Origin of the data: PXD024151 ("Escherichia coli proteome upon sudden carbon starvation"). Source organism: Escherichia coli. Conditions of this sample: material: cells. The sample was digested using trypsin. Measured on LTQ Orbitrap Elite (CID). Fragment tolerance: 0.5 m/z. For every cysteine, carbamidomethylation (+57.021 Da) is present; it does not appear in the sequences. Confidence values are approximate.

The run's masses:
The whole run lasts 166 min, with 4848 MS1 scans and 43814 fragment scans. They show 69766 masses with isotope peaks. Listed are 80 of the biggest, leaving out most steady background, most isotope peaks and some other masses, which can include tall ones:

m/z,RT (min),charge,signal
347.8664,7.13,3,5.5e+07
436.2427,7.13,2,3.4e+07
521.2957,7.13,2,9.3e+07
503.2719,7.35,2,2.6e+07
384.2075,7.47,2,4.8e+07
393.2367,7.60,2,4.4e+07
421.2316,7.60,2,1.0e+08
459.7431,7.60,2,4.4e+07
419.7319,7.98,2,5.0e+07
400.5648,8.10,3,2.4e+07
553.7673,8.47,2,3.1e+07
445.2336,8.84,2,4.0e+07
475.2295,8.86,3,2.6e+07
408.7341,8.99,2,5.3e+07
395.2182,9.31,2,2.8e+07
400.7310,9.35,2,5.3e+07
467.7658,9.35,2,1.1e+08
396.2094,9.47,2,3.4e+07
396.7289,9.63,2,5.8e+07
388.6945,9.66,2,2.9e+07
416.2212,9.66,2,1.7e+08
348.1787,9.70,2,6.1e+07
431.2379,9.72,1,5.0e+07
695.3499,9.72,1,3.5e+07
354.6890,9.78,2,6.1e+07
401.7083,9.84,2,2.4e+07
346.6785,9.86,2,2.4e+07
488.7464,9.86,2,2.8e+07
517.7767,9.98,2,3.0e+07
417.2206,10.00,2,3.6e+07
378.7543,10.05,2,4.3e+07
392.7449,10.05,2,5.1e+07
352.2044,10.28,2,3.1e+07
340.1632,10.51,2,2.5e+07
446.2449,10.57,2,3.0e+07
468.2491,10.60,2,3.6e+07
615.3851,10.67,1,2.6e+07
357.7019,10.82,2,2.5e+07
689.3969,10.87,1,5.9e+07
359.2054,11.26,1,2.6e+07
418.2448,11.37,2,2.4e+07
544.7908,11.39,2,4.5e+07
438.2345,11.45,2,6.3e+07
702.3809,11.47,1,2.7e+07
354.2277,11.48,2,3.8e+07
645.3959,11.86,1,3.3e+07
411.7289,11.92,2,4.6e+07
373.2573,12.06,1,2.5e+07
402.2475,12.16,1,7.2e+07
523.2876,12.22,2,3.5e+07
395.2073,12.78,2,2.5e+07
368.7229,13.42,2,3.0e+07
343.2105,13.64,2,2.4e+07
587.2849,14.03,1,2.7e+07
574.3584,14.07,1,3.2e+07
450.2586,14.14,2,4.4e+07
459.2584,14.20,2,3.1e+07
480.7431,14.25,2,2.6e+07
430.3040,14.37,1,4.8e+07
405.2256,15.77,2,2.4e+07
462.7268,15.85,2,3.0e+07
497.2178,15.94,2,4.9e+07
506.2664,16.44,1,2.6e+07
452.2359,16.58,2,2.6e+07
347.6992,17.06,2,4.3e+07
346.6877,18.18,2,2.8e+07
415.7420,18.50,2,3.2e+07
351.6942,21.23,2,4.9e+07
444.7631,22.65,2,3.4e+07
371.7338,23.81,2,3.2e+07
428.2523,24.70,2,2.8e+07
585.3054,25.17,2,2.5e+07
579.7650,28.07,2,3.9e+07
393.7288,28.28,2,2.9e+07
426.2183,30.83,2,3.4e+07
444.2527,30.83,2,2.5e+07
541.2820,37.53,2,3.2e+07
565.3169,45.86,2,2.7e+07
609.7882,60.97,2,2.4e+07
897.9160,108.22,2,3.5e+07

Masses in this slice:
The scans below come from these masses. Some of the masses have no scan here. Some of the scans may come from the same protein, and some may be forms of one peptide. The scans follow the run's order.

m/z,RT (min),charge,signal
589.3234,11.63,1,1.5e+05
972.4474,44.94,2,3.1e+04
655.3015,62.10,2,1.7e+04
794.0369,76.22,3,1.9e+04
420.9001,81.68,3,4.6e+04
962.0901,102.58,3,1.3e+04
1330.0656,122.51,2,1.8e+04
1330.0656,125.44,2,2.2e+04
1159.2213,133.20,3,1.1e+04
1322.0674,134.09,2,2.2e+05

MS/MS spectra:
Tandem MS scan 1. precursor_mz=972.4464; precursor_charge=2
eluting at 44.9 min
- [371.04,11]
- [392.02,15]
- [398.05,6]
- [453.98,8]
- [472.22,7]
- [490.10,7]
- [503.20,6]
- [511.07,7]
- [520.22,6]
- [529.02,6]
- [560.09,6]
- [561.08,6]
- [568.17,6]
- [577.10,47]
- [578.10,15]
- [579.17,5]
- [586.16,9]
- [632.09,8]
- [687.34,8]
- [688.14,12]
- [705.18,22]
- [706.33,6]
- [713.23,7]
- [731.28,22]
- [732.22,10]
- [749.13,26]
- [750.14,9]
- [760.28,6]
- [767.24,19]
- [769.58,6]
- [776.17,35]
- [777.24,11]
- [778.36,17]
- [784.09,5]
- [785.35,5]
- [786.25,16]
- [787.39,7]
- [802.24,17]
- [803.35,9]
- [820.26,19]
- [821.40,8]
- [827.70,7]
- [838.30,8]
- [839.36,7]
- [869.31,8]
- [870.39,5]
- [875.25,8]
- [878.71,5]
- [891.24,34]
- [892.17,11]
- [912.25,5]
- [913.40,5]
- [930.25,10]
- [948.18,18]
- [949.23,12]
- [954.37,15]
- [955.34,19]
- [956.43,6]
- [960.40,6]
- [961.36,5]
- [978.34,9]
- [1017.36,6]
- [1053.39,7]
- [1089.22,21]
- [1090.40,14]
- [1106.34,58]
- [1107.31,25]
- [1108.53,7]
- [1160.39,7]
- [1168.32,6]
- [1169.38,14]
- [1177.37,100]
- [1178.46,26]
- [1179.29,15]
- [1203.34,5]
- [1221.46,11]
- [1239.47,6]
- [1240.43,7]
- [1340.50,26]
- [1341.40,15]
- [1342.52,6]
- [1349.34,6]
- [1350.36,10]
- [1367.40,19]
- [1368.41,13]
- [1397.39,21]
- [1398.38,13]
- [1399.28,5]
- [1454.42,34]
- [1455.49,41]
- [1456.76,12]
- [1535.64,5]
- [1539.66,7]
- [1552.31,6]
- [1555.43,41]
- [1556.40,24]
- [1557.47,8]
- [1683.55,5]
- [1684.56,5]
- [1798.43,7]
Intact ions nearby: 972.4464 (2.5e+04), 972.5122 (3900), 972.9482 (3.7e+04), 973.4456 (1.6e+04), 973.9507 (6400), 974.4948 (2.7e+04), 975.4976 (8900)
Candidate sequences:
* TSTVTGGYAQSDAQGQMNK	very high
Explained peaks: y3 +MNK = 392.02, y4 +Q = 520.22, y5 +G = 577.10, y6 +Q = 705.18, y7 +A = 776.17, y8 +D = 891.24, y9 +S = 978.34, y10 +Q = 1106.34, y11 +A = 1177.37, y12 +Y = 1340.50, y13 +G = 1397.39, y14 +G = 1454.42, y15 +T = 1555.43, y15++ = 778.36, y16++ +V = 827.70, b5 = 490.10, b8 +GGY = 767.24, b9 +A = 838.30, b11 +QS = 1053.39, b12 +D = 1168.32, b13 +A = 1239.47, b14 +Q = 1367.40, b17 +GQM = 1683.55, y5-NH3 = 560.09, y6-NH3 = 688.14, y9-H2O = 960.40, y10-NH3 = 1089.22, y11-NH3 = 1160.39, b4-H2O = 371.04, b5-H2O = 472.22, b6-H2O = 529.02, b7-H2O = 586.16, b8-H2O = 749.13, b9-H2O = 820.26, b13-H2O = 1221.46, b14-NH3 = 1350.36, b16-NH3 = 1535.64, y5 isotope = 578.10, y6 isotope = 706.33, b8-H2O isotope = 750.14, y7 isotope = 777.24, b9-H2O isotope = 821.40, y8 isotope = 892.17, y10-NH3 isotope = 1090.40, y10 isotope = 1107.31, y11 isotope = 1178.46, y12 isotope = 1341.40, b14 isotope = 1368.41, y13 isotope = 1398.38, y15 isotope = 1556.40, b17 isotope = 1684.56

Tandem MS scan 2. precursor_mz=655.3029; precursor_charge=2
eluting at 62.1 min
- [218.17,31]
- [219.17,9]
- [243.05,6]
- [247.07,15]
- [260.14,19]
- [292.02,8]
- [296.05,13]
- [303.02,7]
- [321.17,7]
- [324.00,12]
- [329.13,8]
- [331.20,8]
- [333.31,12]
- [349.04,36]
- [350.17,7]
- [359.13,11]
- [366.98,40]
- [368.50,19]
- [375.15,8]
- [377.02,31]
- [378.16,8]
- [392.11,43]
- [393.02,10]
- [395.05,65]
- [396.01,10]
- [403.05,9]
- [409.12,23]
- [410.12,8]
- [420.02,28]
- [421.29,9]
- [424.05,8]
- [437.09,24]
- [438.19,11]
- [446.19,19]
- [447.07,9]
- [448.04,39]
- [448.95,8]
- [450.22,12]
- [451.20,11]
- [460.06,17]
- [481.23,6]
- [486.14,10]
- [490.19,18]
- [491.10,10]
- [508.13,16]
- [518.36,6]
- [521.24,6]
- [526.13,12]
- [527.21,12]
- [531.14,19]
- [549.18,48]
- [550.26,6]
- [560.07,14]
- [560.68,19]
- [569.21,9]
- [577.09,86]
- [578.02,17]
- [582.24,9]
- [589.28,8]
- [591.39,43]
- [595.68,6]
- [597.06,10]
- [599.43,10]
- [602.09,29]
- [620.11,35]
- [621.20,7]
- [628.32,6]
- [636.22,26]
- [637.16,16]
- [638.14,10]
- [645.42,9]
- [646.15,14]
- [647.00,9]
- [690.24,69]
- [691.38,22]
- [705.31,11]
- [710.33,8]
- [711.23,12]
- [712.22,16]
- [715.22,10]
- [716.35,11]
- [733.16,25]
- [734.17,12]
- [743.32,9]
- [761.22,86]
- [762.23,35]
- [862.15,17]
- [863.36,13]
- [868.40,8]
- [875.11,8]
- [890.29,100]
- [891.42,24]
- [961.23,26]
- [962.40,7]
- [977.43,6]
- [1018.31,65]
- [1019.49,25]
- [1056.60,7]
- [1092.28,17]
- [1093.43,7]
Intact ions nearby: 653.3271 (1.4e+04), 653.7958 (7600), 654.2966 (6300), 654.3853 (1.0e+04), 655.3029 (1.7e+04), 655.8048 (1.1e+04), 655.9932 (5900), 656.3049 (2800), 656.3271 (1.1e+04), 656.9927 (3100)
Candidate sequences:
* AGYGAEAIEDDAK	very high
Explained peaks: y2 +AK = 218.17, y4 +DD = 448.04, y5 +E = 577.09, y6 +I = 690.24, y7 +A = 761.22, y8 +E = 890.29, y9 +A = 961.23, y9++ = 481.23, y10 +G = 1018.31, y11++ +Y = 591.39, b3 +AGY = 292.02, b4 +G = 349.04, b5 +A = 420.02, b6 +E = 549.18, b7 +A = 620.11, b8 +I = 733.16, b9 +E = 862.15, b10 +D = 977.43, b11 +D = 1092.28, y5-NH3 = 560.07, b6-H2O = 531.14, b7-H2O = 602.09, b8-H2O = 715.22, precursor-H2O++ = 646.15, b4 isotope = 350.17, y4 isotope = 448.95, b6 isotope = 550.26, y5 isotope = 578.02, b7 isotope = 621.20, y6 isotope = 691.38, b8 isotope = 734.17, y7 isotope = 762.23, y8 isotope = 891.42, y9 isotope = 962.40, y10 isotope = 1019.49, b11 isotope = 1093.43

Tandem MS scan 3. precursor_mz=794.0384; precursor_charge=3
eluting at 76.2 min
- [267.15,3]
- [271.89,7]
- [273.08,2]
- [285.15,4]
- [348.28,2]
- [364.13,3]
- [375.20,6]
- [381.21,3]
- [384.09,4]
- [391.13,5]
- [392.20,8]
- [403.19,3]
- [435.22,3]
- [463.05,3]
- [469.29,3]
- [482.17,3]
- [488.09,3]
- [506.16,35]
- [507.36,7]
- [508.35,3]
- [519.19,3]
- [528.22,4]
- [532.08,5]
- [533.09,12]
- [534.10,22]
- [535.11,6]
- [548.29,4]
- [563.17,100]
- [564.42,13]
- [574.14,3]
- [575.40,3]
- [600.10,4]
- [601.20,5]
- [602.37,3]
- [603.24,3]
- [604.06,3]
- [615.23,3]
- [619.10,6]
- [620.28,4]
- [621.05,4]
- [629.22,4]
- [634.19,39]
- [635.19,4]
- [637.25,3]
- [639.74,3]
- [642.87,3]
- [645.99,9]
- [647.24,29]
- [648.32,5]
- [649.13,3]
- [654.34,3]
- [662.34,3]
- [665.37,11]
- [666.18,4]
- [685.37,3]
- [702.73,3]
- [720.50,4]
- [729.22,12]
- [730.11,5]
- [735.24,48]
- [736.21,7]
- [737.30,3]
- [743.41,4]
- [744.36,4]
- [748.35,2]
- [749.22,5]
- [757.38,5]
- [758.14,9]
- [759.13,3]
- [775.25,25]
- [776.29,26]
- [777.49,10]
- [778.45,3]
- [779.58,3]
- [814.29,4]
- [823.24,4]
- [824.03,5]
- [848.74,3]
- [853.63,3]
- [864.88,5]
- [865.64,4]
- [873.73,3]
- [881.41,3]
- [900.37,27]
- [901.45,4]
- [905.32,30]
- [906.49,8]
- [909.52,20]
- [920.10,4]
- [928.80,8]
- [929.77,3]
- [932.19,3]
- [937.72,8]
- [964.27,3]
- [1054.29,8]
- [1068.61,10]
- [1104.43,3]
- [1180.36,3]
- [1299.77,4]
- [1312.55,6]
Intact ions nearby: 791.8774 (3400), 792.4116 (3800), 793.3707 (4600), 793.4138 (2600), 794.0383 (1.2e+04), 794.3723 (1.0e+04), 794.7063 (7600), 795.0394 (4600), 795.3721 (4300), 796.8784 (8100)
Candidate sequences:
* TASSGDYNKN[Ammonia-loss]QYYGITAGPAYR	very low
* TASSGDYN[Ammonia-loss]KNQYYGITAGPAYR	very low
* TASSGDYNKNQ[Ammonia-loss]YYGITAGPAYR	very low
Too few site-determining ions to place the modification firmly.
Explained peaks (first sequence): y4 = 506.16, y5 +G = 563.17, y6 +A = 634.19, y7 +T = 735.24, y9 +GI = 905.32, y10 +Y = 1068.61, y20++ = 1104.43, b6 = 519.19, b15++ = 823.24, b16++ +T = 873.73, b17++ +A = 909.52, y3-H2O = 391.13, b17-H2O++ = 900.37, b18-H2O++ = 928.80, y13++ or b13-H2O++ = 729.22, b14-H2O++ or b14-NH3++ = 758.14, y4 isotope = 507.36, y6 isotope = 635.19, y7 isotope = 736.21, y9 isotope = 906.49

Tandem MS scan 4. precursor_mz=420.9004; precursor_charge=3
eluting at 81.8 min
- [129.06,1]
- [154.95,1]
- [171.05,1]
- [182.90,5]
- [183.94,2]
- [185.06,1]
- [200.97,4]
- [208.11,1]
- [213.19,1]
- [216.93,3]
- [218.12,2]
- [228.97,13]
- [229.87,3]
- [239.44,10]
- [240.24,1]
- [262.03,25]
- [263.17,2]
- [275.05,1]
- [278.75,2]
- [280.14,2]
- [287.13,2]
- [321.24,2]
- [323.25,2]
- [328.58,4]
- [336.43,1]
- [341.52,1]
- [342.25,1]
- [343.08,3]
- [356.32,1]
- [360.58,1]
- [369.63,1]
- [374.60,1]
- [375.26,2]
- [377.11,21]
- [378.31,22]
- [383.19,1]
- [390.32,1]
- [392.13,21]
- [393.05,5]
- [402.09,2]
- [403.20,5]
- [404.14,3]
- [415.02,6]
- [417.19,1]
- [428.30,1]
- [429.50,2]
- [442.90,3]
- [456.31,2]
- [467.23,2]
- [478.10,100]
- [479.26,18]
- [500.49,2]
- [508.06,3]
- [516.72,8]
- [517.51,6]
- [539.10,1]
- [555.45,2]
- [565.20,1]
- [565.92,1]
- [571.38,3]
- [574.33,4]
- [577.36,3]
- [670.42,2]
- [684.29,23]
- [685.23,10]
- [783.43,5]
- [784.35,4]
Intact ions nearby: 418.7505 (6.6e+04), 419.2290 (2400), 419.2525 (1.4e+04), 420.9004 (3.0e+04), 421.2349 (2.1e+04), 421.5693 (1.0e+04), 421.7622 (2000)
Candidate sequences:
* LDVKDIVTDSR	very high
Explained peaks: y2 +SR = 262.03, y3 +D = 377.11, y4 +T = 478.10, y4++ = 239.44, y7++ +DIV = 403.20, y9++ +VK = 516.72, y10++ +D = 574.33, b2 +LD = 228.97, b4 +VK = 456.31, b6 +DI = 684.29, b7 +V = 783.43, b7++ = 392.13, b8++ +T = 442.90, a2 = 200.97, y4 isotope = 479.26, b6 isotope = 685.23, b7 isotope = 784.35

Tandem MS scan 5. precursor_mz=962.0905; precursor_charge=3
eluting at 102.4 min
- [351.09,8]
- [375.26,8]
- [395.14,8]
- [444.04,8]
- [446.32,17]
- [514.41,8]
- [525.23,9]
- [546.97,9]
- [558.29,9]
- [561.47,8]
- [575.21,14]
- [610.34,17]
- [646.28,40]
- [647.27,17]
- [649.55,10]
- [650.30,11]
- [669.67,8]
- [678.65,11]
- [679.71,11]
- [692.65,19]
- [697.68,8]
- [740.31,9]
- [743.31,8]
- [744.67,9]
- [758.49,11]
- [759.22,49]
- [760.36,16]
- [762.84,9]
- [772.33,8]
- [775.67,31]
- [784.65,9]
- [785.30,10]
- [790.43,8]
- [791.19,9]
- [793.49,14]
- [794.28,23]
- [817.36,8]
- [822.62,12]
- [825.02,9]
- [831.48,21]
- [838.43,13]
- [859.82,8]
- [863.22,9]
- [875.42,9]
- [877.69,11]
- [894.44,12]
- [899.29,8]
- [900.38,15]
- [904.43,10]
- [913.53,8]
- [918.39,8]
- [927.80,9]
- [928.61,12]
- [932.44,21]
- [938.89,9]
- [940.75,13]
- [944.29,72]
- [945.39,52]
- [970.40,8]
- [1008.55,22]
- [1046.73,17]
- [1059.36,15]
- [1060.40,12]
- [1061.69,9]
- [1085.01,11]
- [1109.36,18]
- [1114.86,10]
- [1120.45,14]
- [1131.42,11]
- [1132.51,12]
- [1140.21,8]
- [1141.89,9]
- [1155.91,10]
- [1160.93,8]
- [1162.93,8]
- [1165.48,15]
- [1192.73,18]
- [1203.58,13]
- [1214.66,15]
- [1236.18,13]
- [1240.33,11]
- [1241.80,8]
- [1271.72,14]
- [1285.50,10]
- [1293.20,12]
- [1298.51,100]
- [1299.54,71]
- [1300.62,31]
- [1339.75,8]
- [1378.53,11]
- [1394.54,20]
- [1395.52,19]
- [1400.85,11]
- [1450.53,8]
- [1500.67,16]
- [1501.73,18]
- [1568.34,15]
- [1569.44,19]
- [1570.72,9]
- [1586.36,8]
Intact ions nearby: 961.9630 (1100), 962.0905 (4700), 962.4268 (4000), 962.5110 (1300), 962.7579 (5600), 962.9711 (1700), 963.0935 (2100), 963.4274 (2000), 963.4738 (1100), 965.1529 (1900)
Candidate sequences:
* DALNSGSAGTEDEVTTPAADNAIAEAAER + a calcium ion in place of two protons (+37.947 Da) (site open)	high
Explained peaks: y3 +AER = 375.26, y4 +A = 446.32, y5 +E = 575.21, y6 +A = 646.28, y7 +I = 759.22, y9 +NA = 944.29, y10 +D = 1059.36, y13 +PAA = 1298.51, y15 +TT = 1500.67, y21++ = 1085.01, y24++ +GSA = 1192.73, y25++ +S = 1236.18, y26++ +N = 1293.20, b13 = 1285.50, b14++ +V = 692.65, b15++ +T = 743.31, b16 +T = 1586.36, b18++ +PA = 877.69, b19++ +A = 913.53, y22++ or b23++ = 1120.45, y6 isotope = 647.27, y7 isotope = 760.36, y9 isotope = 945.39, y10 isotope = 1060.40, y13 isotope = 1299.54, y15 isotope = 1501.73

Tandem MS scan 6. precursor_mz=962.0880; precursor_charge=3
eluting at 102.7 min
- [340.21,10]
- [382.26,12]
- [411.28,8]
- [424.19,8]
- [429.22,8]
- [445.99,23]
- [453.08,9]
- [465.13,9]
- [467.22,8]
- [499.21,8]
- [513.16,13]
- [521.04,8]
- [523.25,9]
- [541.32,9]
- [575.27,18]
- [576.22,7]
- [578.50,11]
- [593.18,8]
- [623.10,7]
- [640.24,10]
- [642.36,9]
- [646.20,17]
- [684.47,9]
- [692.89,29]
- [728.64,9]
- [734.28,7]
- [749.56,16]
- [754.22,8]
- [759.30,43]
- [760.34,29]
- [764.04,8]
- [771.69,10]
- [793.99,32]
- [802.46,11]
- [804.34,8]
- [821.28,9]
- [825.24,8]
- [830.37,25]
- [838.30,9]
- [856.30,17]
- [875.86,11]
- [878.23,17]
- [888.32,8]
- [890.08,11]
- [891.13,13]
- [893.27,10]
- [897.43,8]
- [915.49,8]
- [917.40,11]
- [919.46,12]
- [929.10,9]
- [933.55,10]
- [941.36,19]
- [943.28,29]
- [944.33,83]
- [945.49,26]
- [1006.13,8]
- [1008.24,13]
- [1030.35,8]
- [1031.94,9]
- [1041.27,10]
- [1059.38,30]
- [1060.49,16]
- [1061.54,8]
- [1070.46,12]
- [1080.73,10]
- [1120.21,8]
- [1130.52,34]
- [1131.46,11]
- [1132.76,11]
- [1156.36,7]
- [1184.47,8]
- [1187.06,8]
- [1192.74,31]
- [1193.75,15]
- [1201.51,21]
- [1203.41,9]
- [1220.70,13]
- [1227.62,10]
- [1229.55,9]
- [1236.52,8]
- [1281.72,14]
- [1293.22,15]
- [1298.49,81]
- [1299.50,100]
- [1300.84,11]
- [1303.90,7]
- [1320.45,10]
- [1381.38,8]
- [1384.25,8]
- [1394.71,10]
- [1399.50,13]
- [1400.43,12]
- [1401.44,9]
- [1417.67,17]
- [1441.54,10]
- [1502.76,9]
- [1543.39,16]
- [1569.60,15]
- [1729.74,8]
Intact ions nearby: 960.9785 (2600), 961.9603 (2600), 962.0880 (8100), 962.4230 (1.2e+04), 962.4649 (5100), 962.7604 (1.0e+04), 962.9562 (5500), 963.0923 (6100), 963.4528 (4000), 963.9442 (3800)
Same precursor as scan 5 and at about the same time. A modification may sit on another residue here, which would move the fragments between the two sites. Shared peaks include scan 5's y6, y7, y9, y10, y13, y24++, y25++ and y26++.
Candidate sequences:
* DALNSGSAGTEDEVTTPAADNAIAEAAER with a calcium ion in place of two protons (+37.947 Da) (unlocalised)	high
Explained peaks: y4 = 445.99, y5 +E = 575.27, y6 +A = 646.20, y7 +I = 759.30, y8 +A = 830.37, y9 +N = 944.33, y10 +D = 1059.38, y11 +A = 1130.52, y12 +A = 1201.51, y13 +P = 1298.49, y14 +T = 1399.50, y19++ = 1006.13, y24++ = 1192.74, y25++ +S = 1236.52, y26++ +N = 1293.22, b11 = 1041.27, b12 +D = 1156.36, b14++ +EV = 692.89, b16++ +TT = 793.99, b18++ +PA = 878.23, y4-NH3 = 429.22, y12-NH3 = 1184.47, b15-H2O++ = 734.28, y5 isotope = 576.22, y9 isotope = 945.49, y10 isotope = 1060.49, y11 isotope = 1131.46, y14 isotope = 1400.43

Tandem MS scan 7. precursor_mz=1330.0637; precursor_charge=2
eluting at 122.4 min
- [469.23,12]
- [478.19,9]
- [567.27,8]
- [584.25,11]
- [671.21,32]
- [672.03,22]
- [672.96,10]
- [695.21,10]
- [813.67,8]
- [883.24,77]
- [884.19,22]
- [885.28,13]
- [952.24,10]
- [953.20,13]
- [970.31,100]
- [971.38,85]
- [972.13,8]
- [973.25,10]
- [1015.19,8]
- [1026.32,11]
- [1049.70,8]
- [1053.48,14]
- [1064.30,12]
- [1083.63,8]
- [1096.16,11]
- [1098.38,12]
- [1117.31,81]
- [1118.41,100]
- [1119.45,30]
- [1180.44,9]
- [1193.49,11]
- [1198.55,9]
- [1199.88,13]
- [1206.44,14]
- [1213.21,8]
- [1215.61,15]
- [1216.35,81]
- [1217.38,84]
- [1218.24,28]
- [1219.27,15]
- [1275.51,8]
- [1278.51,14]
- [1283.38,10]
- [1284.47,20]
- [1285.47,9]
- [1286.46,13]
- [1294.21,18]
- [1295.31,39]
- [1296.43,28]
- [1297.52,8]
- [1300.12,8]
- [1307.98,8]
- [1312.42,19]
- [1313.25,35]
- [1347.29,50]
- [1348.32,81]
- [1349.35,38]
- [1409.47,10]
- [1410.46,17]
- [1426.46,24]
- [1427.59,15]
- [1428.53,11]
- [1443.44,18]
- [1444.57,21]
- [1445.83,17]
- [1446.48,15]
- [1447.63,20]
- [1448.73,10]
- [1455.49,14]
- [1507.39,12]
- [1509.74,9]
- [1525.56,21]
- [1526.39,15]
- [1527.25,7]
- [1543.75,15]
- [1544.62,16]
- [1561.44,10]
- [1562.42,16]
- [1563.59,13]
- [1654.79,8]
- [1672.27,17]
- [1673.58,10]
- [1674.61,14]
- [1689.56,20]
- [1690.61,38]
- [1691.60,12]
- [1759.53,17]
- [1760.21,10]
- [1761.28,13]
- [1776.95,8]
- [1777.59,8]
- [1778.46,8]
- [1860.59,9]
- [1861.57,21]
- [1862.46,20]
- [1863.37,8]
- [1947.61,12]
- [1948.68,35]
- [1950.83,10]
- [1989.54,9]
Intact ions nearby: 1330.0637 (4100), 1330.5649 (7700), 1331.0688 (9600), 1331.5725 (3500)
Candidate sequences:
* AYENSFSGNQDVMVM[Oxidation]SPDSDFFR	very high
Explained peaks: y3 +FFR = 469.23, y4 +D = 584.25, y5 +S = 671.21, y7 +PD = 883.24, y8 +S = 970.31, y9 +M[Oxidation] = 1117.31, y10 +V = 1216.35, y11 +M = 1347.29, y12 +V = 1446.48, y13 +D = 1561.44, y16 +GNQ = 1860.59, y17 +S = 1947.61, b4 = 478.19, b10 = 1098.38, b12 +DV = 1312.42, b13 +M = 1443.44, y4-NH3 = 567.27, b6-NH3 = 695.21, b9-NH3 = 953.20, b13-NH3 = 1426.46, b14-NH3 = 1525.56, b16-NH3 = 1759.53, b9-H2O or y8-H2O = 952.24, y14 or b15 = 1689.56, y7 isotope = 884.19, b13-NH3 isotope = 1427.59, b14-NH3 isotope = 1526.39

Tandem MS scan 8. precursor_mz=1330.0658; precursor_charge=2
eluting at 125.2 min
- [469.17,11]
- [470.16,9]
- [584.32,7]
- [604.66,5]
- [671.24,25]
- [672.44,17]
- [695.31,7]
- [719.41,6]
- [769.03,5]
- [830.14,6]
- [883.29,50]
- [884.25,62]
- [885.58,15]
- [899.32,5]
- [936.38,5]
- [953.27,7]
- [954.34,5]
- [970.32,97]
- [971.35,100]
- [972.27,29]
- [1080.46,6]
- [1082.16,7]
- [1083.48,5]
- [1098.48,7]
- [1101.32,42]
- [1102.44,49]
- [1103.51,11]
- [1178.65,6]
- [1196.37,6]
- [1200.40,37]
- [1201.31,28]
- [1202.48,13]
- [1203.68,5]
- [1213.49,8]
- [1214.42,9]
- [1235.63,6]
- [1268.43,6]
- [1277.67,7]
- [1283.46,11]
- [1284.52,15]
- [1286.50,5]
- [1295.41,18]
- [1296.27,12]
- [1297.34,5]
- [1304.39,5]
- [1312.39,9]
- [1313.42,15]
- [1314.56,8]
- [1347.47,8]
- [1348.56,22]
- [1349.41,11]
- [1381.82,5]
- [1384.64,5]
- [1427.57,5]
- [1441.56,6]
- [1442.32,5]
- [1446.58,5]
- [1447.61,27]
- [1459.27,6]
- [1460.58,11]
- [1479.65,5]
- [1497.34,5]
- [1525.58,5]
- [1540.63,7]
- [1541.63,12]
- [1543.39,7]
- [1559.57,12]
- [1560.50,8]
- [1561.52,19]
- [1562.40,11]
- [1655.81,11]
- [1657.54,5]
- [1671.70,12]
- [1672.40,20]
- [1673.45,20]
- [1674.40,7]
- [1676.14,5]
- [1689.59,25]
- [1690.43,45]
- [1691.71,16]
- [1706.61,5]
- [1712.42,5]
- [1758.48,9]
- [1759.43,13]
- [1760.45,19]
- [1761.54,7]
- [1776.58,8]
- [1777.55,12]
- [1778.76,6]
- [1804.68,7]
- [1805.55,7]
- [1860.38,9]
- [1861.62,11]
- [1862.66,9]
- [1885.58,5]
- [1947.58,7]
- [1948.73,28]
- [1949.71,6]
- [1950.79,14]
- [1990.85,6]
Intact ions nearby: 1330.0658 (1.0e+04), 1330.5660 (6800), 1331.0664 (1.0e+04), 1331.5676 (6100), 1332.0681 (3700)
The same precursor as scan 7, but 3 min later. A modification may sit on another residue here, which would move the fragments between the two sites. Shared peaks include that scan's b12, y3, y4, y5, y7, y11, y12 and y13.
Candidate sequences:
* AYENSFSGNQDVM[Oxidation]VMSPDSDFFR	very high
Explained peaks: y3 +FFR = 469.17, y4 +D = 584.32, y5 +S = 671.24, y7 +PD = 883.29, y9 +MS = 1101.32, y10 +V = 1200.40, y11 +M[Oxidation] = 1347.47, y12 +V = 1446.58, y13 +D = 1561.52, b10 = 1098.48, b12 +DV = 1312.39, b16 = 1776.58, b6-NH3 = 695.31, b10-H2O = 1080.46, b11-NH3 = 1196.37, b12-NH3 = 1295.41, b13-H2O = 1441.56, b14-H2O = 1540.63, y8 or b9 = 970.32, y14-H2O or b15-H2O = 1671.70, y14 or b15 = 1689.59, y10 isotope = 1201.31, b12-NH3 isotope = 1296.27, y13 isotope = 1562.40

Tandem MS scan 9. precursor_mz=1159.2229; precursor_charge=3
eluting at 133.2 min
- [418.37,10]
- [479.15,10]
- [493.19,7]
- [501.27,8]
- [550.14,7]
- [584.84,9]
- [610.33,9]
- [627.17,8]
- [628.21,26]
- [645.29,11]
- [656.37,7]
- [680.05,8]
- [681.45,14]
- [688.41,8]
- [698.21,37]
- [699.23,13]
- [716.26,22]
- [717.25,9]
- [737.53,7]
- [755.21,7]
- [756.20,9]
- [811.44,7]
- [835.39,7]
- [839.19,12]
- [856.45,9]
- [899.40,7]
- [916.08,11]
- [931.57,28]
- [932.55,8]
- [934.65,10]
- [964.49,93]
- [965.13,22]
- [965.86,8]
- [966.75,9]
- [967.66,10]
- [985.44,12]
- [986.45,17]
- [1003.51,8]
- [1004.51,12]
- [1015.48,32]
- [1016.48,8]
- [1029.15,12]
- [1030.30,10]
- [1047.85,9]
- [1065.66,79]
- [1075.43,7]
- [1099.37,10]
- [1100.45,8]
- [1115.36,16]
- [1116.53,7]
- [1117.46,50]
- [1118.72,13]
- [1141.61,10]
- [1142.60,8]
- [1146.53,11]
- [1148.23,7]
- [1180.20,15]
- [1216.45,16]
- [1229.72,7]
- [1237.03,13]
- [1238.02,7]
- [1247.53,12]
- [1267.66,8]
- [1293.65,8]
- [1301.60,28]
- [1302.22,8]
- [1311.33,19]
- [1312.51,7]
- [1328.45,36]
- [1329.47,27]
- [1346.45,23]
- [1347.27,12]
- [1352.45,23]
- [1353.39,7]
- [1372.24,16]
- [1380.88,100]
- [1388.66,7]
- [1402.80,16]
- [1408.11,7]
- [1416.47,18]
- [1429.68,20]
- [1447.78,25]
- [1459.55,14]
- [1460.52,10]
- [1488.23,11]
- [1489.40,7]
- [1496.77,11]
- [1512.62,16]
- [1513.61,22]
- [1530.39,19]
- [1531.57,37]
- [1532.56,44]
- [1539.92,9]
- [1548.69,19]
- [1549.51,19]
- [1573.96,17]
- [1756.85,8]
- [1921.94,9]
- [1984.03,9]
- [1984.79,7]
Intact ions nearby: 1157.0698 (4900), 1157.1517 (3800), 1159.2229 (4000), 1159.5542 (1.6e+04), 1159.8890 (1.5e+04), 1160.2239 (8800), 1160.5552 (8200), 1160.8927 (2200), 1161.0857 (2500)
Relative to scan 5, this peptide measures about 591.40 Da heavier. Moved by the same mass, divided by the ion's charge: that scan's y21++ to 1380.88 (y27++ here), y24++ to 1488.23 (y30++ here), y25++ to 1531.57 (y31++ here).
Candidate sequences:
* DALNSGSAGTEDEVTTPAADNAIAEAAERVTAETK	very high
Explained peaks: y9 = 1004.51, y10 +A = 1075.43, y13 +IAE = 1388.66, y15 +NA = 1573.96, y18++ +AAD = 916.08, y19++ +P = 964.49, y20++ +T = 1015.48, y21++ +T = 1065.66, y22++ +V = 1115.36, y25++ +EDE = 1301.60, y26++ +T = 1352.45, y27++ +G = 1380.88, y28++ +A = 1416.47, y30++ +GS = 1488.23, y31++ +S = 1531.57, b5 = 501.27, b7 +GS = 645.29, b8 +A = 716.26, b11 +GTE = 1003.51, b13 +DE = 1247.53, b14 +V = 1346.45, b15 +T = 1447.78, b16 +T = 1548.69, b7-H2O = 627.17, b7-NH3 = 628.21, b8-H2O = 698.21, b9-H2O = 755.21, b9-NH3 = 756.20, b10-H2O = 856.45, b11-H2O = 985.44, b14-H2O = 1328.45, b15-H2O = 1429.68, b11-NH3 or y9-H2O = 986.45, y24++ or b26++ = 1237.03, y29++ or y14 = 1459.55, b8-H2O isotope = 699.23, b8 isotope = 717.25, b14-H2O isotope = 1329.47, b14 isotope = 1347.27, b16 isotope = 1549.51

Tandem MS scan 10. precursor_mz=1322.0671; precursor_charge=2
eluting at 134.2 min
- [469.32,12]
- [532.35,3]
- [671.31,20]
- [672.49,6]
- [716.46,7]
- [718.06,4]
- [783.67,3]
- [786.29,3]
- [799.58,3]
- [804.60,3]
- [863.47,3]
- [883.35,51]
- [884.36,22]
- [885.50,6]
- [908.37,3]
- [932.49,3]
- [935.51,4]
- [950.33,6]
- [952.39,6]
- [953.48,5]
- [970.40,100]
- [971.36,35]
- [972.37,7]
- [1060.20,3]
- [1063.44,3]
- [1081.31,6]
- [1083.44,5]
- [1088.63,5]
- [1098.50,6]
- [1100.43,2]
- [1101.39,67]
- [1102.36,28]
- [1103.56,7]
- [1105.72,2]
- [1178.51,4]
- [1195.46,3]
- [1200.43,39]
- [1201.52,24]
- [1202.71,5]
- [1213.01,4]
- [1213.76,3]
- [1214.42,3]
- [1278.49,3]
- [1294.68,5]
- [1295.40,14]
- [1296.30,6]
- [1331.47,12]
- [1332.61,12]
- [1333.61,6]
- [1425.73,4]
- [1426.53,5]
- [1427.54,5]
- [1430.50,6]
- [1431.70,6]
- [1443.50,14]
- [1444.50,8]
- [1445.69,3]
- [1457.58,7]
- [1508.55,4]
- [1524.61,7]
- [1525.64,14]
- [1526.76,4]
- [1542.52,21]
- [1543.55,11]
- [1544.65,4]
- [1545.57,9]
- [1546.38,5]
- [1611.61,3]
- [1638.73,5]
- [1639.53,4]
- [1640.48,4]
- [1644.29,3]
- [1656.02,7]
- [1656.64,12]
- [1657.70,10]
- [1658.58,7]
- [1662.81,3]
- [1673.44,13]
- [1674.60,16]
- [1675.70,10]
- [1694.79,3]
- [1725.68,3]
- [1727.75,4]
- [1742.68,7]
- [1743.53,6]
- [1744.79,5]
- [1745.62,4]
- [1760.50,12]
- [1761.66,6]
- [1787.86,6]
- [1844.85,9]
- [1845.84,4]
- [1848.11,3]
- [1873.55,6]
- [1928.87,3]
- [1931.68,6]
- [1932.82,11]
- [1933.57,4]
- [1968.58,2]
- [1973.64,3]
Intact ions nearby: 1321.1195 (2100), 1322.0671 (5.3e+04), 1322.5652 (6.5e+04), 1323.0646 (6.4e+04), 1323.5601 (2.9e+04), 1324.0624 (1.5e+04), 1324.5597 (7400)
Against scan 7, the neutral mass is about 15.99 Da lighter. The peaks in common include scan 7's b10, b13, y3, y5 and y7. Moved by the same mass: scan 7's y9 to 1101.39, y10 to 1200.43, y11 to 1331.47, y12 to 1430.50, y13 to 1545.57.
Candidate sequences:
* AYENSFSGNQDVMVMSPDSDFFR	very high
Explained peaks: y3 +FFR = 469.32, y5 +SD = 671.31, y6 +D = 786.29, y7 +P = 883.35, y9 +MS = 1101.39, y10 +V = 1200.43, y11 +M = 1331.47, y12 +V = 1430.50, y13 +D = 1545.57, y16 +GNQ = 1844.85, y17 +S = 1931.68, b10 = 1098.50, b13 +DVM = 1443.50, b14 +V = 1542.52, b16 +MS = 1760.50, b10-NH3 = 1081.31, b11-H2O = 1195.46, b12-NH3 = 1295.40, b13-NH3 = 1426.53, b14-H2O = 1524.61, b14-NH3 = 1525.64, b16-H2O = 1742.68, y8 or b9 = 970.40, b15-NH3 or y14-NH3 = 1656.64, y14 or b15 = 1673.44, y5 isotope = 672.49, y7 isotope = 884.36, y9 isotope = 1102.36, y10 isotope = 1201.52, b12-NH3 isotope = 1296.30, y11 isotope = 1332.61, y12 isotope = 1431.70, b13 isotope = 1444.50, b14-NH3 isotope = 1526.76, b14 isotope = 1543.55, y13 isotope = 1546.38, b16 isotope = 1761.66, y16 isotope = 1845.84

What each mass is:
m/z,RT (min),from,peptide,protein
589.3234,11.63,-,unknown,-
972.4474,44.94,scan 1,TSTVTGGYAQSDAQGQMNK,ompX
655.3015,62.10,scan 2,AGYGAEAIEDDAK,copA
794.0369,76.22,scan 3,TASSGDYNKN[Ammonia-loss]QYYGITAGPAYR (only a guess),"ompX, if the peptide is right"
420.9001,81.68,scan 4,LDVKDIVTDSR,hflC
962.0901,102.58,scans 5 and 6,"DALNSGSAGTEDEVTTPAADNAIAEAAER, carrying a calcium ion in place of two protons (+37.947 Da) at an undetermined site",hflC
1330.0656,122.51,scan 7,AYENSFSGNQDVMVM[Oxidation]SPDSDFFR,hflC
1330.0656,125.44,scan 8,AYENSFSGNQDVM[Oxidation]VMSPDSDFFR,hflC
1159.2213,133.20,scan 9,DALNSGSAGTEDEVTTPAADNAIAEAAERVTAETK,hflC
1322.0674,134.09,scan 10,AYENSFSGNQDVMVMSPDSDFFR,hflC

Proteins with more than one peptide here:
- Scans 4, 5, 6, 7, 8, 9 and 10: 4 peptides of Modulator of FtsH protease HflC (hflC, P0ABC5). These scans cover residues 134-144, 153-187 and 302-324 of its 334 residues.